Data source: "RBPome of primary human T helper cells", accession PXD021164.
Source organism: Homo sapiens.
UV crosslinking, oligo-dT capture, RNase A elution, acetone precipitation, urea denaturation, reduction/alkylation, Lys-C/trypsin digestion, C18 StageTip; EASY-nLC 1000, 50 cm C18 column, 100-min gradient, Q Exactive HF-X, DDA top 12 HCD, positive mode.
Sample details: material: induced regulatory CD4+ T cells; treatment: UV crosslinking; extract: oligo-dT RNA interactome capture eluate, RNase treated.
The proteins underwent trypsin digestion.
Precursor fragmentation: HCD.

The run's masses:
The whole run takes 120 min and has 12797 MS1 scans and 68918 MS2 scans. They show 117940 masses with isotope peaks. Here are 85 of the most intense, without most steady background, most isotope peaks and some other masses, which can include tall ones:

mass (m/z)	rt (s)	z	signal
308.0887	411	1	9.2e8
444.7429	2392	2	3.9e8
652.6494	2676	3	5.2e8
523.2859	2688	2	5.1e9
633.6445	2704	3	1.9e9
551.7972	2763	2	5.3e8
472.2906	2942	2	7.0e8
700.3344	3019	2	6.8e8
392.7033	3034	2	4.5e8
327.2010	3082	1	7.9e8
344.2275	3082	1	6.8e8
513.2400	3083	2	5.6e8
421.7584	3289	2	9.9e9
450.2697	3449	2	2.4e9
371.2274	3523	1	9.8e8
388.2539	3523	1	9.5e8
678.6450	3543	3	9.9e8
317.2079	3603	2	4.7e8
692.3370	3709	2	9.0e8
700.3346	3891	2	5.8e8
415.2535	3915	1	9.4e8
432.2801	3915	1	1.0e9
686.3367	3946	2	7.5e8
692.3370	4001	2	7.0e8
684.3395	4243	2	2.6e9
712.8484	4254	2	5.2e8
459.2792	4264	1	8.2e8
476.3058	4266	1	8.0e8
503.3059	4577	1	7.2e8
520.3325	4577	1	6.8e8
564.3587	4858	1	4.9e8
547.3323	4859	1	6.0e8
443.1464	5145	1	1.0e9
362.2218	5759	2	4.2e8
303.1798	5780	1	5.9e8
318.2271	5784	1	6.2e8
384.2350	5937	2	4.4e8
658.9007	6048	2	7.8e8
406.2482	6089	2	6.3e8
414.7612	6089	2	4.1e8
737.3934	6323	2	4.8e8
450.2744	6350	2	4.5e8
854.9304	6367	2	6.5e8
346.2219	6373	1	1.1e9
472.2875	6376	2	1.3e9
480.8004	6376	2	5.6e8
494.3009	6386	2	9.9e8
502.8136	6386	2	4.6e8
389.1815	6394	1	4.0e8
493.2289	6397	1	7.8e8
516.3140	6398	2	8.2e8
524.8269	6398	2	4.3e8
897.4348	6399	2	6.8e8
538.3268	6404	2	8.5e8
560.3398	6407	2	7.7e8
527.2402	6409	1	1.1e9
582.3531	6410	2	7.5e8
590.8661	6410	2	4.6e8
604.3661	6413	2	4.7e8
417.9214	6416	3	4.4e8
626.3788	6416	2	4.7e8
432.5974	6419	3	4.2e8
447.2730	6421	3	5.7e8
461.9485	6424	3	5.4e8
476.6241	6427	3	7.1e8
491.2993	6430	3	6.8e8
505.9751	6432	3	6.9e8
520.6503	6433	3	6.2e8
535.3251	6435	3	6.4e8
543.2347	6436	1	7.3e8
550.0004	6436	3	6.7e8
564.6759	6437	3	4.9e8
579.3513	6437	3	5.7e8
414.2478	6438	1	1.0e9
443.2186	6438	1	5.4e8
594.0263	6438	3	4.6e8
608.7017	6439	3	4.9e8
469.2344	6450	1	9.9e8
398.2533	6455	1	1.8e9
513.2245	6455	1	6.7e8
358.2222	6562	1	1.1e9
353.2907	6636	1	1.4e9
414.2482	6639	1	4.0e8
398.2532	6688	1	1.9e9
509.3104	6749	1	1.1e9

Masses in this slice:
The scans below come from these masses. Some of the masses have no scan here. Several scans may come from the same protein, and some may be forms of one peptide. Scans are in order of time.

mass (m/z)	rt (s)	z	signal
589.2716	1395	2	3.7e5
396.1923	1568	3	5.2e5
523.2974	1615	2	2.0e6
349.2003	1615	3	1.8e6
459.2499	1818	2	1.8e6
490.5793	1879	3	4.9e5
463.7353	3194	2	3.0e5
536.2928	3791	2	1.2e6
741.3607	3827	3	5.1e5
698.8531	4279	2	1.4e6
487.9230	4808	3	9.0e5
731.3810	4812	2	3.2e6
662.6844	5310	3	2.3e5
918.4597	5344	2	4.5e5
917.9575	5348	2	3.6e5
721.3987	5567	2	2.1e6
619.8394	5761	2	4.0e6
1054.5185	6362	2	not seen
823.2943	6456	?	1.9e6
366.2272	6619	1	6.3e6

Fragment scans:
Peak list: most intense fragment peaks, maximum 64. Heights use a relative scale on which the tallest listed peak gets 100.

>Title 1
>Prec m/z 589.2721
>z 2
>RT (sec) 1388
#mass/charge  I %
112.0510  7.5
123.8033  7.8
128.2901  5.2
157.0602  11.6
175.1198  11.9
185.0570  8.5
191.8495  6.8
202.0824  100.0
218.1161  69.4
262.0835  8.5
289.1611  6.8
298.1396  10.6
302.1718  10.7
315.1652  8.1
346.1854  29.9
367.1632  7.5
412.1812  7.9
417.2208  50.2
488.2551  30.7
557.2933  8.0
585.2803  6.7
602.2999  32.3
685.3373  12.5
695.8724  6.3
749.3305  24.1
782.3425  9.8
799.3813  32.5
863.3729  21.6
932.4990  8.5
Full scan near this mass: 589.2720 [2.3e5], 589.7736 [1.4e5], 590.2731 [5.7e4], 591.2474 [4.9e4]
Peak annotations: {"y1 +R": 175.1198, "y2 +N": 289.1611, "y3 +G": 346.1854, "y4 +A": 417.2208, "y5 +A": 488.2551, "y6 +N": 602.2999, "y7 +M(ox)": 749.3305, "y8 +N": 863.3729, "b2 +SN": 202.0824, "b3 +L": 315.1652, "y6-NH3": 585.2803, "y7-CH4SO": 685.3373, "y8-CH4SO": 799.3813, "b2-NH3": 185.0570, "b3-NH3": 298.1396, "b4-NH3": 412.1812, "int(NM(ox))": 262.0835}
ID: SNLNM(ox)NAAGNR (confidence 99%)
From: Tudor domain-containing protein 3 (TDRD3, Q9H7E2)

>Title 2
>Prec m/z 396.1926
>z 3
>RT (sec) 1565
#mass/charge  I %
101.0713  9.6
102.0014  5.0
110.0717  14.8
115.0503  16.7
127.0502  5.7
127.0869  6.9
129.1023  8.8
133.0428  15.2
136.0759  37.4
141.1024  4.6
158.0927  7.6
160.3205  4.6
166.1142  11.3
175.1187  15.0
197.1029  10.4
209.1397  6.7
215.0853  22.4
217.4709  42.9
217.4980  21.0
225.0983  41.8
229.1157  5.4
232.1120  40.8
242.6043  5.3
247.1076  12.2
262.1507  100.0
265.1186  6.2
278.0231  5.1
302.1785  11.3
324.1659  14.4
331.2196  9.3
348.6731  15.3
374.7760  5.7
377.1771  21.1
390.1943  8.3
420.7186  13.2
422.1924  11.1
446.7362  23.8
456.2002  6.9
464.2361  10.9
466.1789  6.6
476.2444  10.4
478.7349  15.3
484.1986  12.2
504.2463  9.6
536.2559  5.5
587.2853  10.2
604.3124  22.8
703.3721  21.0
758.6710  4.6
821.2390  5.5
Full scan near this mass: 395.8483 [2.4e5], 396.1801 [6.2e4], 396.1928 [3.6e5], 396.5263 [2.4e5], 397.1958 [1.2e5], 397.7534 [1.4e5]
Peak annotations: {"y1 +R": 175.1187, "y2 +S": 262.1507, "y3 +D": 377.1771, "y4 +V": 476.2444, "y6 +VQ": 703.3721, "y7 2+ +H": 420.7186, "y8 2+ +S": 464.2361, "b4": 484.1986, "b4 2+": 242.6043, "y1-NH3": 158.0927, "y5-NH3": 587.2853, "a1": 133.0428, "a2": 232.1120, "a4": 456.2002, "int(SH-CO)": 197.1029, "int(SH)": 225.0983, "int(VSH)": 324.1659, "Q immonium": 101.0713, "H immonium": 110.0717}
ID: C(cam)VSHVQVDSR (confidence 99%)
From: Tudor domain-containing protein 3 (TDRD3, Q9H7E2)

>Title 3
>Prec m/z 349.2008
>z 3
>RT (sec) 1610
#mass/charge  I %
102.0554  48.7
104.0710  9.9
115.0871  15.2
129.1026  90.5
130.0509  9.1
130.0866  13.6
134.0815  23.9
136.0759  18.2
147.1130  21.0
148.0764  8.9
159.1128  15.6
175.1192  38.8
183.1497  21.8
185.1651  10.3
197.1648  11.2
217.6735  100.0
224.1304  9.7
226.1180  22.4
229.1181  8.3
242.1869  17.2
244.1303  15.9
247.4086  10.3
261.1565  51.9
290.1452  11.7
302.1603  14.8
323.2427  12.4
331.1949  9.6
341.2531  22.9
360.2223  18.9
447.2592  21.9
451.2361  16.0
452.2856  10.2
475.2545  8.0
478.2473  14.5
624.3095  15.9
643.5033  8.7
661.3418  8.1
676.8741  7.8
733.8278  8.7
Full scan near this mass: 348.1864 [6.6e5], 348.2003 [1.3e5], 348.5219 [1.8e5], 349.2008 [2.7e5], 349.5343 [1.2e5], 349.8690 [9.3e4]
Peak annotations: {"y1 +K": 147.1130, "y2 +N": 261.1565, "y3 +V": 360.2223, "y4 +S": 447.2592, "y4 2+": 224.1304, "b2 +KL": 242.1869, "b3 +V": 341.2531, "y1-H2O": 129.1026, "y1-NH3": 130.0866, "y2-NH3": 244.1303, "b3-H2O": 323.2427, "b4-H2O": 452.2856, "E immonium": 102.0554}
ID: KLVEESVNK (confidence 99%)
From: R3H domain-containing protein 2 (R3HDM2, Q9Y2K5)

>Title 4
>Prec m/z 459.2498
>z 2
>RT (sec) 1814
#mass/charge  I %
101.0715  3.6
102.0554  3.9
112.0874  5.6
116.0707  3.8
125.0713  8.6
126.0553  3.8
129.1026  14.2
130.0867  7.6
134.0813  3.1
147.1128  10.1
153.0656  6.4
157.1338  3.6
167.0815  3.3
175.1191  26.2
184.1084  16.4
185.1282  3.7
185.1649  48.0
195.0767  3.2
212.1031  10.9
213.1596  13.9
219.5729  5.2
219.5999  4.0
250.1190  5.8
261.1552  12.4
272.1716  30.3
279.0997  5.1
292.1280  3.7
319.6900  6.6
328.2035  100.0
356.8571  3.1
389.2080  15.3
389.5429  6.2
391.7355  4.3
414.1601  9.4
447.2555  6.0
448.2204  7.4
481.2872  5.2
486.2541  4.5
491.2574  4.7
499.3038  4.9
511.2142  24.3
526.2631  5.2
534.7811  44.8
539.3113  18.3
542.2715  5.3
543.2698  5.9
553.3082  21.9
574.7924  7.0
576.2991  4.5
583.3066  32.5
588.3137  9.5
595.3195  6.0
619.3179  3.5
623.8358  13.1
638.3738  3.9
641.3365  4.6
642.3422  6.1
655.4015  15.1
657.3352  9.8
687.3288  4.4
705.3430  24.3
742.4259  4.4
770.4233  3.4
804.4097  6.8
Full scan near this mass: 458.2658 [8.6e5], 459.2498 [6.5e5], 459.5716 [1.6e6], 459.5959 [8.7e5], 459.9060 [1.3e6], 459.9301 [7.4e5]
Relative to scan 3, this peptide measures about 128.10 Da lighter. The peaks in common include scan 3's y1, y2 and y4. Shifted by that mass: that scan's b3 to 213.1596 (b2 here).
Peak annotations: {"y1 +K": 147.1128, "y2 +N": 261.1552, "y4 +SV": 447.2555, "y5 +E": 576.2991, "y6 +E": 705.3430, "y7 +V": 804.4097, "b2 +LV": 213.1596, "y1-H2O": 129.1026, "y1-NH3": 130.0867, "y6-H2O": 687.3288, "a2": 185.1649, "E immonium": 102.0554}
ID: LVEESVNK (confidence 99%)
From: R3H domain-containing protein 2 (R3HDM2, Q9Y2K5)

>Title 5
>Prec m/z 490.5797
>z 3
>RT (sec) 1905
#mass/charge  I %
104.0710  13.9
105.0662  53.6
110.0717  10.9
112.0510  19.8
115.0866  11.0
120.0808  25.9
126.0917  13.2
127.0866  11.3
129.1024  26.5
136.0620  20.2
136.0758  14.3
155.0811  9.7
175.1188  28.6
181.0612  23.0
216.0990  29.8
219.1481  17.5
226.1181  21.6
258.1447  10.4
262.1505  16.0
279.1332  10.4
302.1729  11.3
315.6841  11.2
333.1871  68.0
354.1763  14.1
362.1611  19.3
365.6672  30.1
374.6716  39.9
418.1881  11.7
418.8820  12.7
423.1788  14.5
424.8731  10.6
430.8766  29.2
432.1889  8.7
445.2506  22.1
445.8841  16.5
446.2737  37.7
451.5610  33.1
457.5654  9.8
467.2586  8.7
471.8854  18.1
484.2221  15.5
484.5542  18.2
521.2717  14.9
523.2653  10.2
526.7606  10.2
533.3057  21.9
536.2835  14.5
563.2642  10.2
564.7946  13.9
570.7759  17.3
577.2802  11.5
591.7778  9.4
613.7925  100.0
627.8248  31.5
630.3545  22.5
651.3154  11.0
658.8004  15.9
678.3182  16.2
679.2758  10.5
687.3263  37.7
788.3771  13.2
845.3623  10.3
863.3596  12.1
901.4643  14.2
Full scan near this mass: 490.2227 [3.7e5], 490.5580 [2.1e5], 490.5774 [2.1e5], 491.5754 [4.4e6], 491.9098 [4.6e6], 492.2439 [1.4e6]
Peak annotations: {"y1 +R": 175.1188, "y4 +GQY": 523.2653, "y5 +Q": 651.3154, "y6 +H": 788.3771, "y7 +L": 901.4643, "y10 2+ +PQQ": 627.8248, "y10 3+": 418.8820, "b2 +SQ": 216.0990, "y9-NH3 2+": 570.7759, "H immonium": 110.0717, "Y immonium": 136.0758}
ID: SQPQQLHQGQYR (confidence 90%)
From: Tudor domain-containing protein 3 (TDRD3, Q9H7E2)

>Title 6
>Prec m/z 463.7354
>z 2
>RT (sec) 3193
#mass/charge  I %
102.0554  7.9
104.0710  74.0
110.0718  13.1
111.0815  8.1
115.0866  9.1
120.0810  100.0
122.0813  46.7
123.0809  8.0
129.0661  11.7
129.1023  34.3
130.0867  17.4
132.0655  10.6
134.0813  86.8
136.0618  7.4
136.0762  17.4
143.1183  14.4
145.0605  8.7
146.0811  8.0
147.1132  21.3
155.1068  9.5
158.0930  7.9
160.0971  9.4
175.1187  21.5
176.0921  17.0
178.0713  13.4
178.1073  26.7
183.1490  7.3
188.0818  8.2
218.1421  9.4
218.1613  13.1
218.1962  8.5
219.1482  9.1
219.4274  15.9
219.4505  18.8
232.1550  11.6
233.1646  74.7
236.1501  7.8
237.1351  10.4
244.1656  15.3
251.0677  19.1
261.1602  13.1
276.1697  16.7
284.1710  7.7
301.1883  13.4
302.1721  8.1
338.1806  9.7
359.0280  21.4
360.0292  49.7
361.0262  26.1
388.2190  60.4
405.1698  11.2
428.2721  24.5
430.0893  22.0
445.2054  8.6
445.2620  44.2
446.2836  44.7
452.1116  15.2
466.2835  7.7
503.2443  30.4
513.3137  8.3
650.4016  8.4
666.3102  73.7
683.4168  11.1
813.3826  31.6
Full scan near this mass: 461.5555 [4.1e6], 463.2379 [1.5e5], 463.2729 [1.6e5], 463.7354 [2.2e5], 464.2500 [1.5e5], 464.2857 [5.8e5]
Peak annotations: {"y1 +K": 147.1132, "y2 +P": 244.1656, "y3 +G": 301.1883, "y4 +S": 388.2190, "y5 +N(deam)": 503.2443, "y6 +Y": 666.3102, "y7 +F": 813.3826, "b2 +IF": 261.1602, "y1-H2O": 129.1023, "y1-NH3": 130.0867, "a2": 233.1646, "F immonium": 120.0810, "Y immonium": 136.0762}
ID: IFYN(deam)SGPK (confidence 99%)
From: Tudor domain-containing protein 3 (TDRD3, Q9H7E2)

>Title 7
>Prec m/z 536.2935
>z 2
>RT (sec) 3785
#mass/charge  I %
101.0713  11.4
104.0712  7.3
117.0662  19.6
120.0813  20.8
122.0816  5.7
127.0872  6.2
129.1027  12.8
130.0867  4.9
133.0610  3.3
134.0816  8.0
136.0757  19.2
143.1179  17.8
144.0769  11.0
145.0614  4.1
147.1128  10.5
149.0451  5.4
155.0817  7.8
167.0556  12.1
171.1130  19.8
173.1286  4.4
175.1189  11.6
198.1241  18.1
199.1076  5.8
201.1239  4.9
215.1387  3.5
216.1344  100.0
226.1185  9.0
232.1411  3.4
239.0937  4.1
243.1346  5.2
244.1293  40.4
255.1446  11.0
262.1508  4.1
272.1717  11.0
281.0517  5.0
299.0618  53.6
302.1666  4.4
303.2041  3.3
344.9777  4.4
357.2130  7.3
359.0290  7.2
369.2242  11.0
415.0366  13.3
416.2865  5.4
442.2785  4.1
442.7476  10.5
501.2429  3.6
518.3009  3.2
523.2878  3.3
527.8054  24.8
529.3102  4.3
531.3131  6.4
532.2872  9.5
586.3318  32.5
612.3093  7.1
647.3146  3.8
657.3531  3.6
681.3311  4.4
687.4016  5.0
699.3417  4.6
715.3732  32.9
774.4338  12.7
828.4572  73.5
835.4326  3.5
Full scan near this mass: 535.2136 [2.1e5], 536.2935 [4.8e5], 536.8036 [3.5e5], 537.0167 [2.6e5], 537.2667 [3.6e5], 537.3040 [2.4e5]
Peak annotations: {"y1 +R": 175.1189, "y2 +P": 272.1717, "y4 +GL": 442.2785, "y5 +S": 529.3102, "y6 +G": 586.3318, "y7 +E": 715.3732, "y8 +L": 828.4572, "b1 +(cam)-S": 145.0614, "b2 +V": 244.1293, "b3 +L": 357.2130, "y2-NH3": 255.1446, "b2-H2O": 226.1185, "a1": 117.0662, "a2": 216.1344, "int(GL-CO)": 143.1179, "int(GL)": 171.1130, "int(LE-CO)": 215.1387, "int(LE)": 243.1346}
ID: (cam)-SVLEGSGLPR (confidence 80%)
From: Tudor domain-containing protein 3 (TDRD3, Q9H7E2), if the peptide is right

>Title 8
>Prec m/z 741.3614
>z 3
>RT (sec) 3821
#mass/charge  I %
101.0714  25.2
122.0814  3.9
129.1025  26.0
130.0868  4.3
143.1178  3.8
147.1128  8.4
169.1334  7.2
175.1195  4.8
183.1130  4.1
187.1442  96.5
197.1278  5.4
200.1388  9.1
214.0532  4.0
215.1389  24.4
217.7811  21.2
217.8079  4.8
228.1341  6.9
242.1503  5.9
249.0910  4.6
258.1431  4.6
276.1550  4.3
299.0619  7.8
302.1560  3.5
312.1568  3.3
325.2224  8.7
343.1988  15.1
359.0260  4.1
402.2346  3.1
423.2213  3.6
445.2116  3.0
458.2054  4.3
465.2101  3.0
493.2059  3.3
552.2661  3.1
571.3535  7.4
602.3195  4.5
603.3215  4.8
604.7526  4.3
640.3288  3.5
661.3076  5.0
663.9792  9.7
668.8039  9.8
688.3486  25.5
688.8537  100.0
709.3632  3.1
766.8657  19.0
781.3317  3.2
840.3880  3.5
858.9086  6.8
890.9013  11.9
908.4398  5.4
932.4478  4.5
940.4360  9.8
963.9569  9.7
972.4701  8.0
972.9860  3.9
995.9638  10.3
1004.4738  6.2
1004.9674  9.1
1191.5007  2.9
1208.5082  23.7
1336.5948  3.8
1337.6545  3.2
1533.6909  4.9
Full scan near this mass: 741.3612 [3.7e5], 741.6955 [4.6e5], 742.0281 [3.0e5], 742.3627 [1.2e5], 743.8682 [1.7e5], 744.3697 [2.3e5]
Peak annotations: {"y1 +K": 147.1128, "y2 +E": 276.1550, "y3 +F": 423.2213, "y4 +E": 552.2661, "y6 +ND": 781.3317, "y10": 1208.5082, "y10 2+": 604.7526, "y11 +K": 1336.5948, "y11 2+": 668.8039, "y13 2+ +PV": 766.8657, "y14 2+ +M(ox)": 840.3880, "y15 2+ +T": 890.9013, "y16 2+ +V": 940.4360, "y17 2+ +Q": 1004.4738, "b2 +TL": 215.1389, "b3 +Q": 343.1988, "y1-H2O": 129.1025, "y1-NH3": 130.0868, "y2-H2O": 258.1431, "y10-NH3": 1191.5007, "y15-CH4SO 2+": 858.9086, "y16-CH4SO 2+": 908.4398, "y17-CH4SO 2+": 972.4701, "y17-NH3 2+": 995.9638, "b2-H2O": 197.1278, "a2": 187.1442, "int(QV-CO)": 200.1388, "int(QV)": 228.1341, "int(LQ)": 242.1503, "int(TM(ox))": 249.0910, "int(PVK)": 325.2224, "int(VTM(ox)P)": 445.2116, "Q immonium": 101.0714, "y17 2+ iso1": 1004.9674}
ID: TLQVTM(ox)PVKPTNDNDEFEK (confidence 99%)
From: Tudor domain-containing protein 3 (TDRD3, Q9H7E2)

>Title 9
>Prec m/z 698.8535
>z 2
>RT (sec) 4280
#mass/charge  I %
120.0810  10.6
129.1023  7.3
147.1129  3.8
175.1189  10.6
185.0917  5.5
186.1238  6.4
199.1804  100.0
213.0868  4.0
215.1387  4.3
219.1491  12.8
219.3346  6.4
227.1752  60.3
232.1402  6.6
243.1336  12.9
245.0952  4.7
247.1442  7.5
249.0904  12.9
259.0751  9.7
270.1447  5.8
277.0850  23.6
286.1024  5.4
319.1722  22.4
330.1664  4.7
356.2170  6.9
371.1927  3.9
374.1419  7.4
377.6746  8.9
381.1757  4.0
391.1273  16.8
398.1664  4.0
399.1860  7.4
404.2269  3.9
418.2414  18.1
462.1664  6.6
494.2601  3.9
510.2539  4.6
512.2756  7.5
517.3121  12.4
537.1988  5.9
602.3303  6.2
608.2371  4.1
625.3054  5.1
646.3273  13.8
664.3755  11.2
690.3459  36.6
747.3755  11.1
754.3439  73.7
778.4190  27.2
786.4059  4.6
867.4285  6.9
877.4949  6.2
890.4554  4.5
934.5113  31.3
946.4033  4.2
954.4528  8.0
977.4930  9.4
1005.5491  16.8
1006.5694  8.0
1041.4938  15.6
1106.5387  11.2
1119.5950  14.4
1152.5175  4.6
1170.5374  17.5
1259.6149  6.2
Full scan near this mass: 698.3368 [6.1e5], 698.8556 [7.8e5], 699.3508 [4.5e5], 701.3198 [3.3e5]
Peak annotations: {"y1 +K": 147.1129, "y4 +EYA": 510.2539, "y6 +PM(ox)": 754.3439, "y6 2+": 377.6746, "y7 +I": 867.4285, "y8 +S": 954.4528, "y9 +S": 1041.4938, "y10 +E": 1170.5374, "b2 +IL": 227.1752, "b3 +E": 356.2170, "y1-H2O": 129.1023, "y8-CH4SO": 890.4554, "y9-CH4SO": 977.4930, "y10-CH4SO": 1106.5387, "y10-H2O": 1152.5175, "b5-H2O": 512.2756, "a2": 199.1804, "precursor-NH3 2+": 690.3459, "int(LE-CO)": 215.1387, "int(LE)": 243.1336, "int(PM(ox))": 245.0952, "int(LES)": 330.1664, "int(PM(ox)EY)": 537.1988, "int(PM(ox)EYA)": 608.2371}
ID: ILESSIPM(ox)EYAK (confidence 99%)
From: Tudor domain-containing protein 3 (TDRD3, Q9H7E2)
Probable co-eluting peptide: M(ox)ENAGVNFVVSGR/2 at m/z 698.34, with y1 175.1189, y2 232.1402, b2 277.0850, y3 319.1722, b3 391.1273, y4 418.2414, b4 462.1664, y5 517.3121, y6 664.3755, y7 778.4190, y9 934.5113, y10 1005.5491, y11 1119.5950

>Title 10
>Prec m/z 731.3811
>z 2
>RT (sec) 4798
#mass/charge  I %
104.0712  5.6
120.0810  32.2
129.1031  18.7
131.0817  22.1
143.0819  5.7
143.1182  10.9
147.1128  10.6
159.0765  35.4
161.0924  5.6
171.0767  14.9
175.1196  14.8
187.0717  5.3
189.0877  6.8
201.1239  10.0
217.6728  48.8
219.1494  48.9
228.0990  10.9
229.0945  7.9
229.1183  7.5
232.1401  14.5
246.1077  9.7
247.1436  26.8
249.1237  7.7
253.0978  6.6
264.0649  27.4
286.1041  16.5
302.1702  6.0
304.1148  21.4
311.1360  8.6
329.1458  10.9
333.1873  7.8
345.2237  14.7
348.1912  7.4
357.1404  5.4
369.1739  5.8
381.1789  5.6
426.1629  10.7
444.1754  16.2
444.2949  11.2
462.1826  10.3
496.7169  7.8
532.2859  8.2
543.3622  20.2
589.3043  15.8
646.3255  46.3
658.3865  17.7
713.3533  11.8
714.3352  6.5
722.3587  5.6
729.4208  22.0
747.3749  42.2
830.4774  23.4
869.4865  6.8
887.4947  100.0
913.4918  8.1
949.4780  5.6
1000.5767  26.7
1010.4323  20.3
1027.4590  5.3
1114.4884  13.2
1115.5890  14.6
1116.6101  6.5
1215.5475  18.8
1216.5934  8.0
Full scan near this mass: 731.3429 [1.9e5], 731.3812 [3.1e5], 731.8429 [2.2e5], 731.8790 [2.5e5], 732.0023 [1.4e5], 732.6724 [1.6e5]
Peak annotations: {"y1 +R": 175.1196, "y2 +G": 232.1401, "y3 +L": 345.2237, "y4 +V": 444.2949, "y5 +V": 543.3622, "y6 +D": 658.3865, "y7 +A": 729.4208, "y8 +T": 830.4774, "y9 +G": 887.4947, "y10 +L": 1000.5767, "b2 +SA": 159.0765, "b3 +S": 246.1077, "b5 +TD": 462.1826, "y9-H2O": 869.4865, "b3-H2O": 228.0990, "b4-H2O": 329.1458, "b5-H2O": 444.1754, "a2": 131.0817, "int(STD-H2O)": 286.1041, "int(STD)": 304.1148}
ID: SASTDLGTADVVLGR (confidence 99%)
From: R3H domain-containing protein 2 (R3HDM2, Q9Y2K5)

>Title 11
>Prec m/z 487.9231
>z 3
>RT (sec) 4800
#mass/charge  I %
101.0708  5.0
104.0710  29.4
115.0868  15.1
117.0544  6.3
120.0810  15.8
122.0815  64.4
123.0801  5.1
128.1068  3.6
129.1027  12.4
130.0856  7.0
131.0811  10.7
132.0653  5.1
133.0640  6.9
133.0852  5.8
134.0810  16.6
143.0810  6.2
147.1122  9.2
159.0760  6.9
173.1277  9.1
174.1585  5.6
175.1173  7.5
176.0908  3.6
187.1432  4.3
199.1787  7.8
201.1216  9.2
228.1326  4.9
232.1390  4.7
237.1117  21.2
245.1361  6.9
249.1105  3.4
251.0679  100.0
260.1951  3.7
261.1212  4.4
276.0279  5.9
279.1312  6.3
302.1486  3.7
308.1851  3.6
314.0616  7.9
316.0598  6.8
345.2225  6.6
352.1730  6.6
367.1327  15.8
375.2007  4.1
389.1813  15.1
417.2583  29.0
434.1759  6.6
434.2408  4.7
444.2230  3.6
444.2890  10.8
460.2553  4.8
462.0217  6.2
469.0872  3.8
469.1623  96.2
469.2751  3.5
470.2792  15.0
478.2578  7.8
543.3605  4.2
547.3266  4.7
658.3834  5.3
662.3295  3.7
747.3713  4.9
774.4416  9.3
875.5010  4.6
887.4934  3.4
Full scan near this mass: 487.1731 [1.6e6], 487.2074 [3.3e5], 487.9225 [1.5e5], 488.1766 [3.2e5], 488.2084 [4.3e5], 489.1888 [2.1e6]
The same neutral mass as scan 10, in a different charge state and at about the same time. Shared peaks include that scan's b2, y1, y2, y3, y4, y5, y6 and y9.
Peak annotations: {"y1 +R": 175.1173, "y2 +G": 232.1390, "y3 +L": 345.2225, "y4 +V": 444.2890, "y5 +V": 543.3605, "y6 +D": 658.3834, "y9 +GTA": 887.4934, "b2 +SA": 159.0760, "a2": 131.0811}
ID: SASTDLGTADVVLGR (confidence 90%)
From: R3H domain-containing protein 2 (R3HDM2, Q9Y2K5)

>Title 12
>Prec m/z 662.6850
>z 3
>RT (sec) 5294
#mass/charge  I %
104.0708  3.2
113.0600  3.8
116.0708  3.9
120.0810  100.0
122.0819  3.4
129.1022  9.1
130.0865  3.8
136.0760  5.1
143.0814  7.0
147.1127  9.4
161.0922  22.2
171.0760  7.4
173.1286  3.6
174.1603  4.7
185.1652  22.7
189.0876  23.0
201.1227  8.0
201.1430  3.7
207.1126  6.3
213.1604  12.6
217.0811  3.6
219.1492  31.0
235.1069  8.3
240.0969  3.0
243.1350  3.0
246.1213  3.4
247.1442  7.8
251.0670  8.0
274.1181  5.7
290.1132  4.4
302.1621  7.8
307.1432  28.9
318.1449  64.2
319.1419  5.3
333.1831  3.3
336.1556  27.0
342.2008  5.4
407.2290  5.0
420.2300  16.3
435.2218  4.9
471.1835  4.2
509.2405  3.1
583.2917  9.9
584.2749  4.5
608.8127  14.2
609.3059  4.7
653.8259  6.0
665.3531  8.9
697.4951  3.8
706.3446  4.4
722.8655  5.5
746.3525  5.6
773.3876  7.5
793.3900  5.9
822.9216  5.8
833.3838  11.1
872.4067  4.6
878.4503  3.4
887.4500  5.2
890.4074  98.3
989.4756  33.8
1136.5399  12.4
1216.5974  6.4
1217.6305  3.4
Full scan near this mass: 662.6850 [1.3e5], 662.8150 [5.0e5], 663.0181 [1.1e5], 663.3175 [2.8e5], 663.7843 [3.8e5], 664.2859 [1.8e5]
Peak annotations: {"y1 +K": 147.1127, "y3 +AD": 333.1831, "y11": 1216.5974, "y11 2+": 608.8127, "y12 2+ +L": 665.3531, "y13 2+ +D": 722.8655, "y14 2+ +T": 773.3876, "y15 2+ +V": 822.9216, "y16 2+ +E": 887.4500, "b2 +VL": 213.1604, "b3 +E": 342.2008, "y1-H2O": 129.1022, "y1-NH3": 130.0865, "y16-H2O 2+": 878.4503, "a2": 185.1652}
ID: VLEVTDLPEGITRTEADK (confidence 90%)
From: R3H domain-containing protein 2 (R3HDM2, Q9Y2K5)
Probable co-eluting peptide: TSFVGSYYLC(cam)K/2 at m/z 662.82, with b2 189.0876, y2 307.1432, b3 336.1556, y3 420.2300, b4 435.2218, y4 583.2917, y5 746.3525, y6 833.3838, y7 890.4074, y8 989.4756, y9 1136.5399

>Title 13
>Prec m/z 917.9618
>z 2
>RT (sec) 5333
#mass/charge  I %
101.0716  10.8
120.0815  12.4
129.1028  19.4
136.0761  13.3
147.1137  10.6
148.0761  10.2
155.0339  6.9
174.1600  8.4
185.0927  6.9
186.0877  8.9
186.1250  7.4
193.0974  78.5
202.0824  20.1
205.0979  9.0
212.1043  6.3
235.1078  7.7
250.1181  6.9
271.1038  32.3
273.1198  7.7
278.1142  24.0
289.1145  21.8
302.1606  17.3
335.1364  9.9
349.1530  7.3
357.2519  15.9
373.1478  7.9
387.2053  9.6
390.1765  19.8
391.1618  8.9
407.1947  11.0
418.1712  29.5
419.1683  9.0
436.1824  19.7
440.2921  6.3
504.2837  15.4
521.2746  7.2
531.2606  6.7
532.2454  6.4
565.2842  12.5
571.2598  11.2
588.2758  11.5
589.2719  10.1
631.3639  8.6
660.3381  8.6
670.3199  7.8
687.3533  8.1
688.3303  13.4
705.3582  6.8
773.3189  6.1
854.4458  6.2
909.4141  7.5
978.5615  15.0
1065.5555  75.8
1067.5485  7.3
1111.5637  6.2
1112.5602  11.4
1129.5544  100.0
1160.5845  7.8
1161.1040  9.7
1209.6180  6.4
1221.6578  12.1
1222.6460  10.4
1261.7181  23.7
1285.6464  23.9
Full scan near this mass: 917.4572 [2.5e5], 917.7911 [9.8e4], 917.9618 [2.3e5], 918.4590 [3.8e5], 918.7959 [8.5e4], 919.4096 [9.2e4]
Peak annotations: {"y1 +K": 147.1137, "y3 +PL": 357.2519, "y4 +M(ox)": 504.2837, "y10": 1129.5544, "y10 2+": 565.2842, "y12 +GV": 1285.6464, "b2 +SN": 202.0824, "b3 +S": 289.1145, "b4 +F": 436.1824, "b7 +IGV": 705.3582, "y1-H2O": 129.1028, "y10-CH4SO": 1065.5555, "b3-H2O": 271.1038, "b4-H2O": 418.1712, "b5-H2O": 531.2606, "b5-NH3": 532.2454, "b6-H2O": 588.2758, "b7-H2O": 687.3533, "b7-NH3": 688.3303, "int(NSF)": 349.1530, "F immonium": 120.0815}
ID: SNSFIGVPNGEVEM(ox)PLK selected as M+1 (confidence 99%)
From: Tudor domain-containing protein 3 (TDRD3, Q9H7E2)

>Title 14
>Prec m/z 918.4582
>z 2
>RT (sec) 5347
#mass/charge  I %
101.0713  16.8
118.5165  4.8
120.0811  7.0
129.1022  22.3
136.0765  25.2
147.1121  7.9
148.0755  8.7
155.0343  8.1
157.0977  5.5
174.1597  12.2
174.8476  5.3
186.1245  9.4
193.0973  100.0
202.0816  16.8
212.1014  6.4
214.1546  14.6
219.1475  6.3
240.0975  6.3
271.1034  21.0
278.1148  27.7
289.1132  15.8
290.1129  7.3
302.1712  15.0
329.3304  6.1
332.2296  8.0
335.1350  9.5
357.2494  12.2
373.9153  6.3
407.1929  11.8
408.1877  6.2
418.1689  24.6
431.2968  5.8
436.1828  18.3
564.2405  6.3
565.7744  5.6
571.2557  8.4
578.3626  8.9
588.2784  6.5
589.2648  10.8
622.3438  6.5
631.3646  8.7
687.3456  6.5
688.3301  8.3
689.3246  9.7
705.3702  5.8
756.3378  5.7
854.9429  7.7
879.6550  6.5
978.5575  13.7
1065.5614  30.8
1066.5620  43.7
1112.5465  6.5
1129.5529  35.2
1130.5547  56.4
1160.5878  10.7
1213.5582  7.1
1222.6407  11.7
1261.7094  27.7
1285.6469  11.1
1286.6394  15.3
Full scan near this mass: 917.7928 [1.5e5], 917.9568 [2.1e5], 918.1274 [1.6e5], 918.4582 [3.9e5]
Peak annotations: {"y1 +K": 147.1121, "y3 +PL": 357.2494, "y10": 1129.5529, "y12 +GV": 1285.6469, "b2 +SN": 202.0816, "b3 +S": 289.1132, "b4 +F": 436.1828, "y1-H2O": 129.1022, "y10-CH4SO": 1065.5614, "b3-H2O": 271.1034, "b4-H2O": 418.1689, "b6-H2O": 588.2784, "b6-NH3": 589.2648, "b7-H2O": 687.3456, "b7-NH3": 688.3301, "a4": 408.1877, "F immonium": 120.0811, "y10-CH4SO iso1": 1066.5620, "y10 iso1": 1130.5547, "y12 iso1": 1286.6394}
ID: SNSFIGVPNGEVEM(ox)PLK selected as M+2 (confidence 85%)
From: Tudor domain-containing protein 3 (TDRD3, Q9H7E2)

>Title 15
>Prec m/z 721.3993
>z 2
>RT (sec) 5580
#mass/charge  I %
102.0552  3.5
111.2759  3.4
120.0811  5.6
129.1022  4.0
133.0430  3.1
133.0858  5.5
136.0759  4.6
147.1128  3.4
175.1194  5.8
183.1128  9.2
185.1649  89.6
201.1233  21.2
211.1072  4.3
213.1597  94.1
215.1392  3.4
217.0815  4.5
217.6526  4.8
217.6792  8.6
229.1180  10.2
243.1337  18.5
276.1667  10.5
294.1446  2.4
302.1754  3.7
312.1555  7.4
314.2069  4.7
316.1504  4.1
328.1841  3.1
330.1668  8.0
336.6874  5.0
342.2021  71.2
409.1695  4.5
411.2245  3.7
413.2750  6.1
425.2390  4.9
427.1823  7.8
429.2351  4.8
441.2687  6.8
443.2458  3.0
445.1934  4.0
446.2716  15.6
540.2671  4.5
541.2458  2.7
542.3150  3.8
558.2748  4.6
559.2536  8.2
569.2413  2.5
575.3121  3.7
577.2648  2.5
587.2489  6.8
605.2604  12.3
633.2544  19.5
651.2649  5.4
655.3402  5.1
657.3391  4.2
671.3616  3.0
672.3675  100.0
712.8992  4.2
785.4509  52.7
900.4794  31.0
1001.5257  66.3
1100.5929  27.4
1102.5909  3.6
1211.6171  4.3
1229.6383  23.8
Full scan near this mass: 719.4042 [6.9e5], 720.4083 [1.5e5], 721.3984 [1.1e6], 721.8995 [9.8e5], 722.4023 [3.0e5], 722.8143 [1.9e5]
Compared with scan 12, this peptide measures about 544.25 Da lighter. Shared peaks include that scan's b2 and b3. Shifted by that mass, divided by the ion's charge: that scan's y11 2+ to 336.6874 (y6 2+ here).
Peak annotations: {"y1 +R": 175.1194, "y2 +T": 276.1667, "y4 +GI": 446.2716, "y5 +E": 575.3121, "y6 +P": 672.3675, "y6 2+": 336.6874, "y7 +L": 785.4509, "y8 +D": 900.4794, "y9 +T": 1001.5257, "y10 +V": 1100.5929, "y11 +E": 1229.6383, "b2 +VL": 213.1597, "b3 +E": 342.2021, "b4 +V": 441.2687, "b5 +T": 542.3150, "b6 +D": 657.3391, "y6-NH3": 655.3402, "y11-H2O": 1211.6171, "a2": 185.1649, "a3": 314.2069, "a4": 413.2750, "int(VT-H2O)": 183.1128, "int(VT)": 201.1233, "int(EV-H2O)": 211.1072, "int(IT)": 215.1392, "int(TD)": 217.0815, "int(EV)": 229.1180, "int(LE)": 243.1337, "int(EVT-H2O)": 312.1555, "int(VTD)": 316.1504, "int(EVT)": 330.1668, "int(VTDL)": 429.2351, "int(EVTD)": 445.1934, "E immonium": 102.0552}
ID: VLEVTDLPEGITR (confidence 99%)
From: R3H domain-containing protein 2 (R3HDM2, Q9Y2K5)

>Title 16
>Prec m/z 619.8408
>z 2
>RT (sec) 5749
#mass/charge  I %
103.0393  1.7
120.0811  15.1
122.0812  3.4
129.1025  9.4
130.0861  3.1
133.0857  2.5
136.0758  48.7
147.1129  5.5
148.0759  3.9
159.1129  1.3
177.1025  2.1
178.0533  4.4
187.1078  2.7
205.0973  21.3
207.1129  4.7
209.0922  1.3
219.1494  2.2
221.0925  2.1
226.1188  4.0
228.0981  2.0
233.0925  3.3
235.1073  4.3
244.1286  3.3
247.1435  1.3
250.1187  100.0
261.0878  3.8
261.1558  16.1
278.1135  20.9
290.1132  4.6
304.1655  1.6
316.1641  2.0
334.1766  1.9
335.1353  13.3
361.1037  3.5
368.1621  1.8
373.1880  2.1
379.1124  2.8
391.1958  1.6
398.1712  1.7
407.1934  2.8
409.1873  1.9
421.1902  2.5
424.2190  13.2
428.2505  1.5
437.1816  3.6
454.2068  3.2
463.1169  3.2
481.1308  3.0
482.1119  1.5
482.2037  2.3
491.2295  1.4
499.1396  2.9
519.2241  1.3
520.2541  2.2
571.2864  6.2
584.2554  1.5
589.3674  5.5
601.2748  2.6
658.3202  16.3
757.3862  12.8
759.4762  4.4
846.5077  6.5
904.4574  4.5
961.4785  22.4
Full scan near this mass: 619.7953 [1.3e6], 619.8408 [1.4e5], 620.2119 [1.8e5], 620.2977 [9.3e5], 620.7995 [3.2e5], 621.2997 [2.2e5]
Peak annotations: {"y5": 589.3674, "y7 +GI": 759.4762, "y8 +S": 846.5077, "b3-H2O": 228.0981, "b6-H2O": 519.2241, "F immonium": 120.0811}
ID: ASSFSGISILTR (confidence 90%)
From: R3H domain-containing protein 2 (R3HDM2, Q9Y2K5)

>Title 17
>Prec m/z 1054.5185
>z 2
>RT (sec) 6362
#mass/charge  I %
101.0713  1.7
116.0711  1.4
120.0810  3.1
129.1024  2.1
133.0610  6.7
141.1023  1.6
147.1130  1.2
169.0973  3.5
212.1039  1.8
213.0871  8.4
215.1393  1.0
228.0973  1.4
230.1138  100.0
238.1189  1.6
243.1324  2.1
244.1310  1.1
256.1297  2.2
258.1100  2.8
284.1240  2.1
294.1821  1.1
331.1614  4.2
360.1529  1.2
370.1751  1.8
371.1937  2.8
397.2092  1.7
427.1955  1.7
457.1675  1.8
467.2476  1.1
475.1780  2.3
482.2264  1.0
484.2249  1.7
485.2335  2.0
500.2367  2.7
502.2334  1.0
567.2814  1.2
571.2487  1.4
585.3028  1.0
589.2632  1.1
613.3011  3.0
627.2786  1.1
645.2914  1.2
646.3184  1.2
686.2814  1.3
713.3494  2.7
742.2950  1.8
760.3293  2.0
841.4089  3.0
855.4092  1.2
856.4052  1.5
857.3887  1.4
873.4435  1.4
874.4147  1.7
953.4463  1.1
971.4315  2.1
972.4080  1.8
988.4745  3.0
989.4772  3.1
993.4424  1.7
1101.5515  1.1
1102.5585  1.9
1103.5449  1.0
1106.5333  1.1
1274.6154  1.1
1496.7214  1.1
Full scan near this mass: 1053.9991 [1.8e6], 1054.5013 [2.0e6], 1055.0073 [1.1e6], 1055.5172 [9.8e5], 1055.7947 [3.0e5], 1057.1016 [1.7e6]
Peak annotations: {"y1 +K": 147.1130, "y2 +F": 294.1821, "y8": 993.4424, "y9 +I": 1106.5333, "b2 +LE": 243.1324, "b3 +Q": 371.1937, "b4 +E": 500.2367, "y1-H2O": 129.1024, "b4-H2O": 482.2264, "a2": 215.1393, "Q immonium": 101.0713, "F immonium": 120.0810}
ID: LEQEILEFINDNNNQFK (confidence 90%)
From: R3H domain-containing protein 2 (R3HDM2, Q9Y2K5)

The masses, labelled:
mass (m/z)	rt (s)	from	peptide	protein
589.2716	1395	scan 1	SNLNM(ox)NAAGNR	TDRD3
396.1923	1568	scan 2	C(cam)VSHVQVDSR	TDRD3
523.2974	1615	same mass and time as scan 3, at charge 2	KLVEESVNK	R3HDM2
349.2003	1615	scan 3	KLVEESVNK	R3HDM2
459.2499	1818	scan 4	LVEESVNK	R3HDM2
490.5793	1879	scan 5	SQPQQLHQGQYR	TDRD3
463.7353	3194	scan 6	IFYN(deam)SGPK	TDRD3
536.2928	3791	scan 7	(cam)-SVLEGSGLPR (uncertain)	TDRD3, if the peptide is right
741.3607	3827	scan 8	TLQVTM(ox)PVKPTNDNDEFEK	TDRD3
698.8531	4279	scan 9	ILESSIPM(ox)EYAK	TDRD3
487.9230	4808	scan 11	SASTDLGTADVVLGR	R3HDM2
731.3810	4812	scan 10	SASTDLGTADVVLGR	R3HDM2
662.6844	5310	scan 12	VLEVTDLPEGITRTEADK	R3HDM2
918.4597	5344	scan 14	SNSFIGVPNGEVEM(ox)PLK selected as M+2	TDRD3
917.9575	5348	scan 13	SNSFIGVPNGEVEM(ox)PLK selected as M+1	TDRD3
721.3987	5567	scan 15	VLEVTDLPEGITR	R3HDM2
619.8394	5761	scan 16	ASSFSGISILTR	R3HDM2
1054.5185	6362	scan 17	LEQEILEFINDNNNQFK	R3HDM2
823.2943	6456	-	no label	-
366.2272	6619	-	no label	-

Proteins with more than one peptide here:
- Scans 1, 2, 5, 6, 8, 9, 13 and 14: 7 peptides of Tudor domain-containing protein 3 (TDRD3, Q9H7E2). These scans cover residues 98-107, 114-132, 159-169, 291-302, 487-503, 525-532 and 543-554 of its 651 residues. Scan 7 may belong here too.
- Scans 3, 4, 10, 11, 12, 15, 16 and 17: 7 peptides of R3H domain-containing protein 2 (R3HDM2, Q9Y2K5). These scans cover residues 20-28, 175-191, 347-358 and 853-885 of its 976 residues.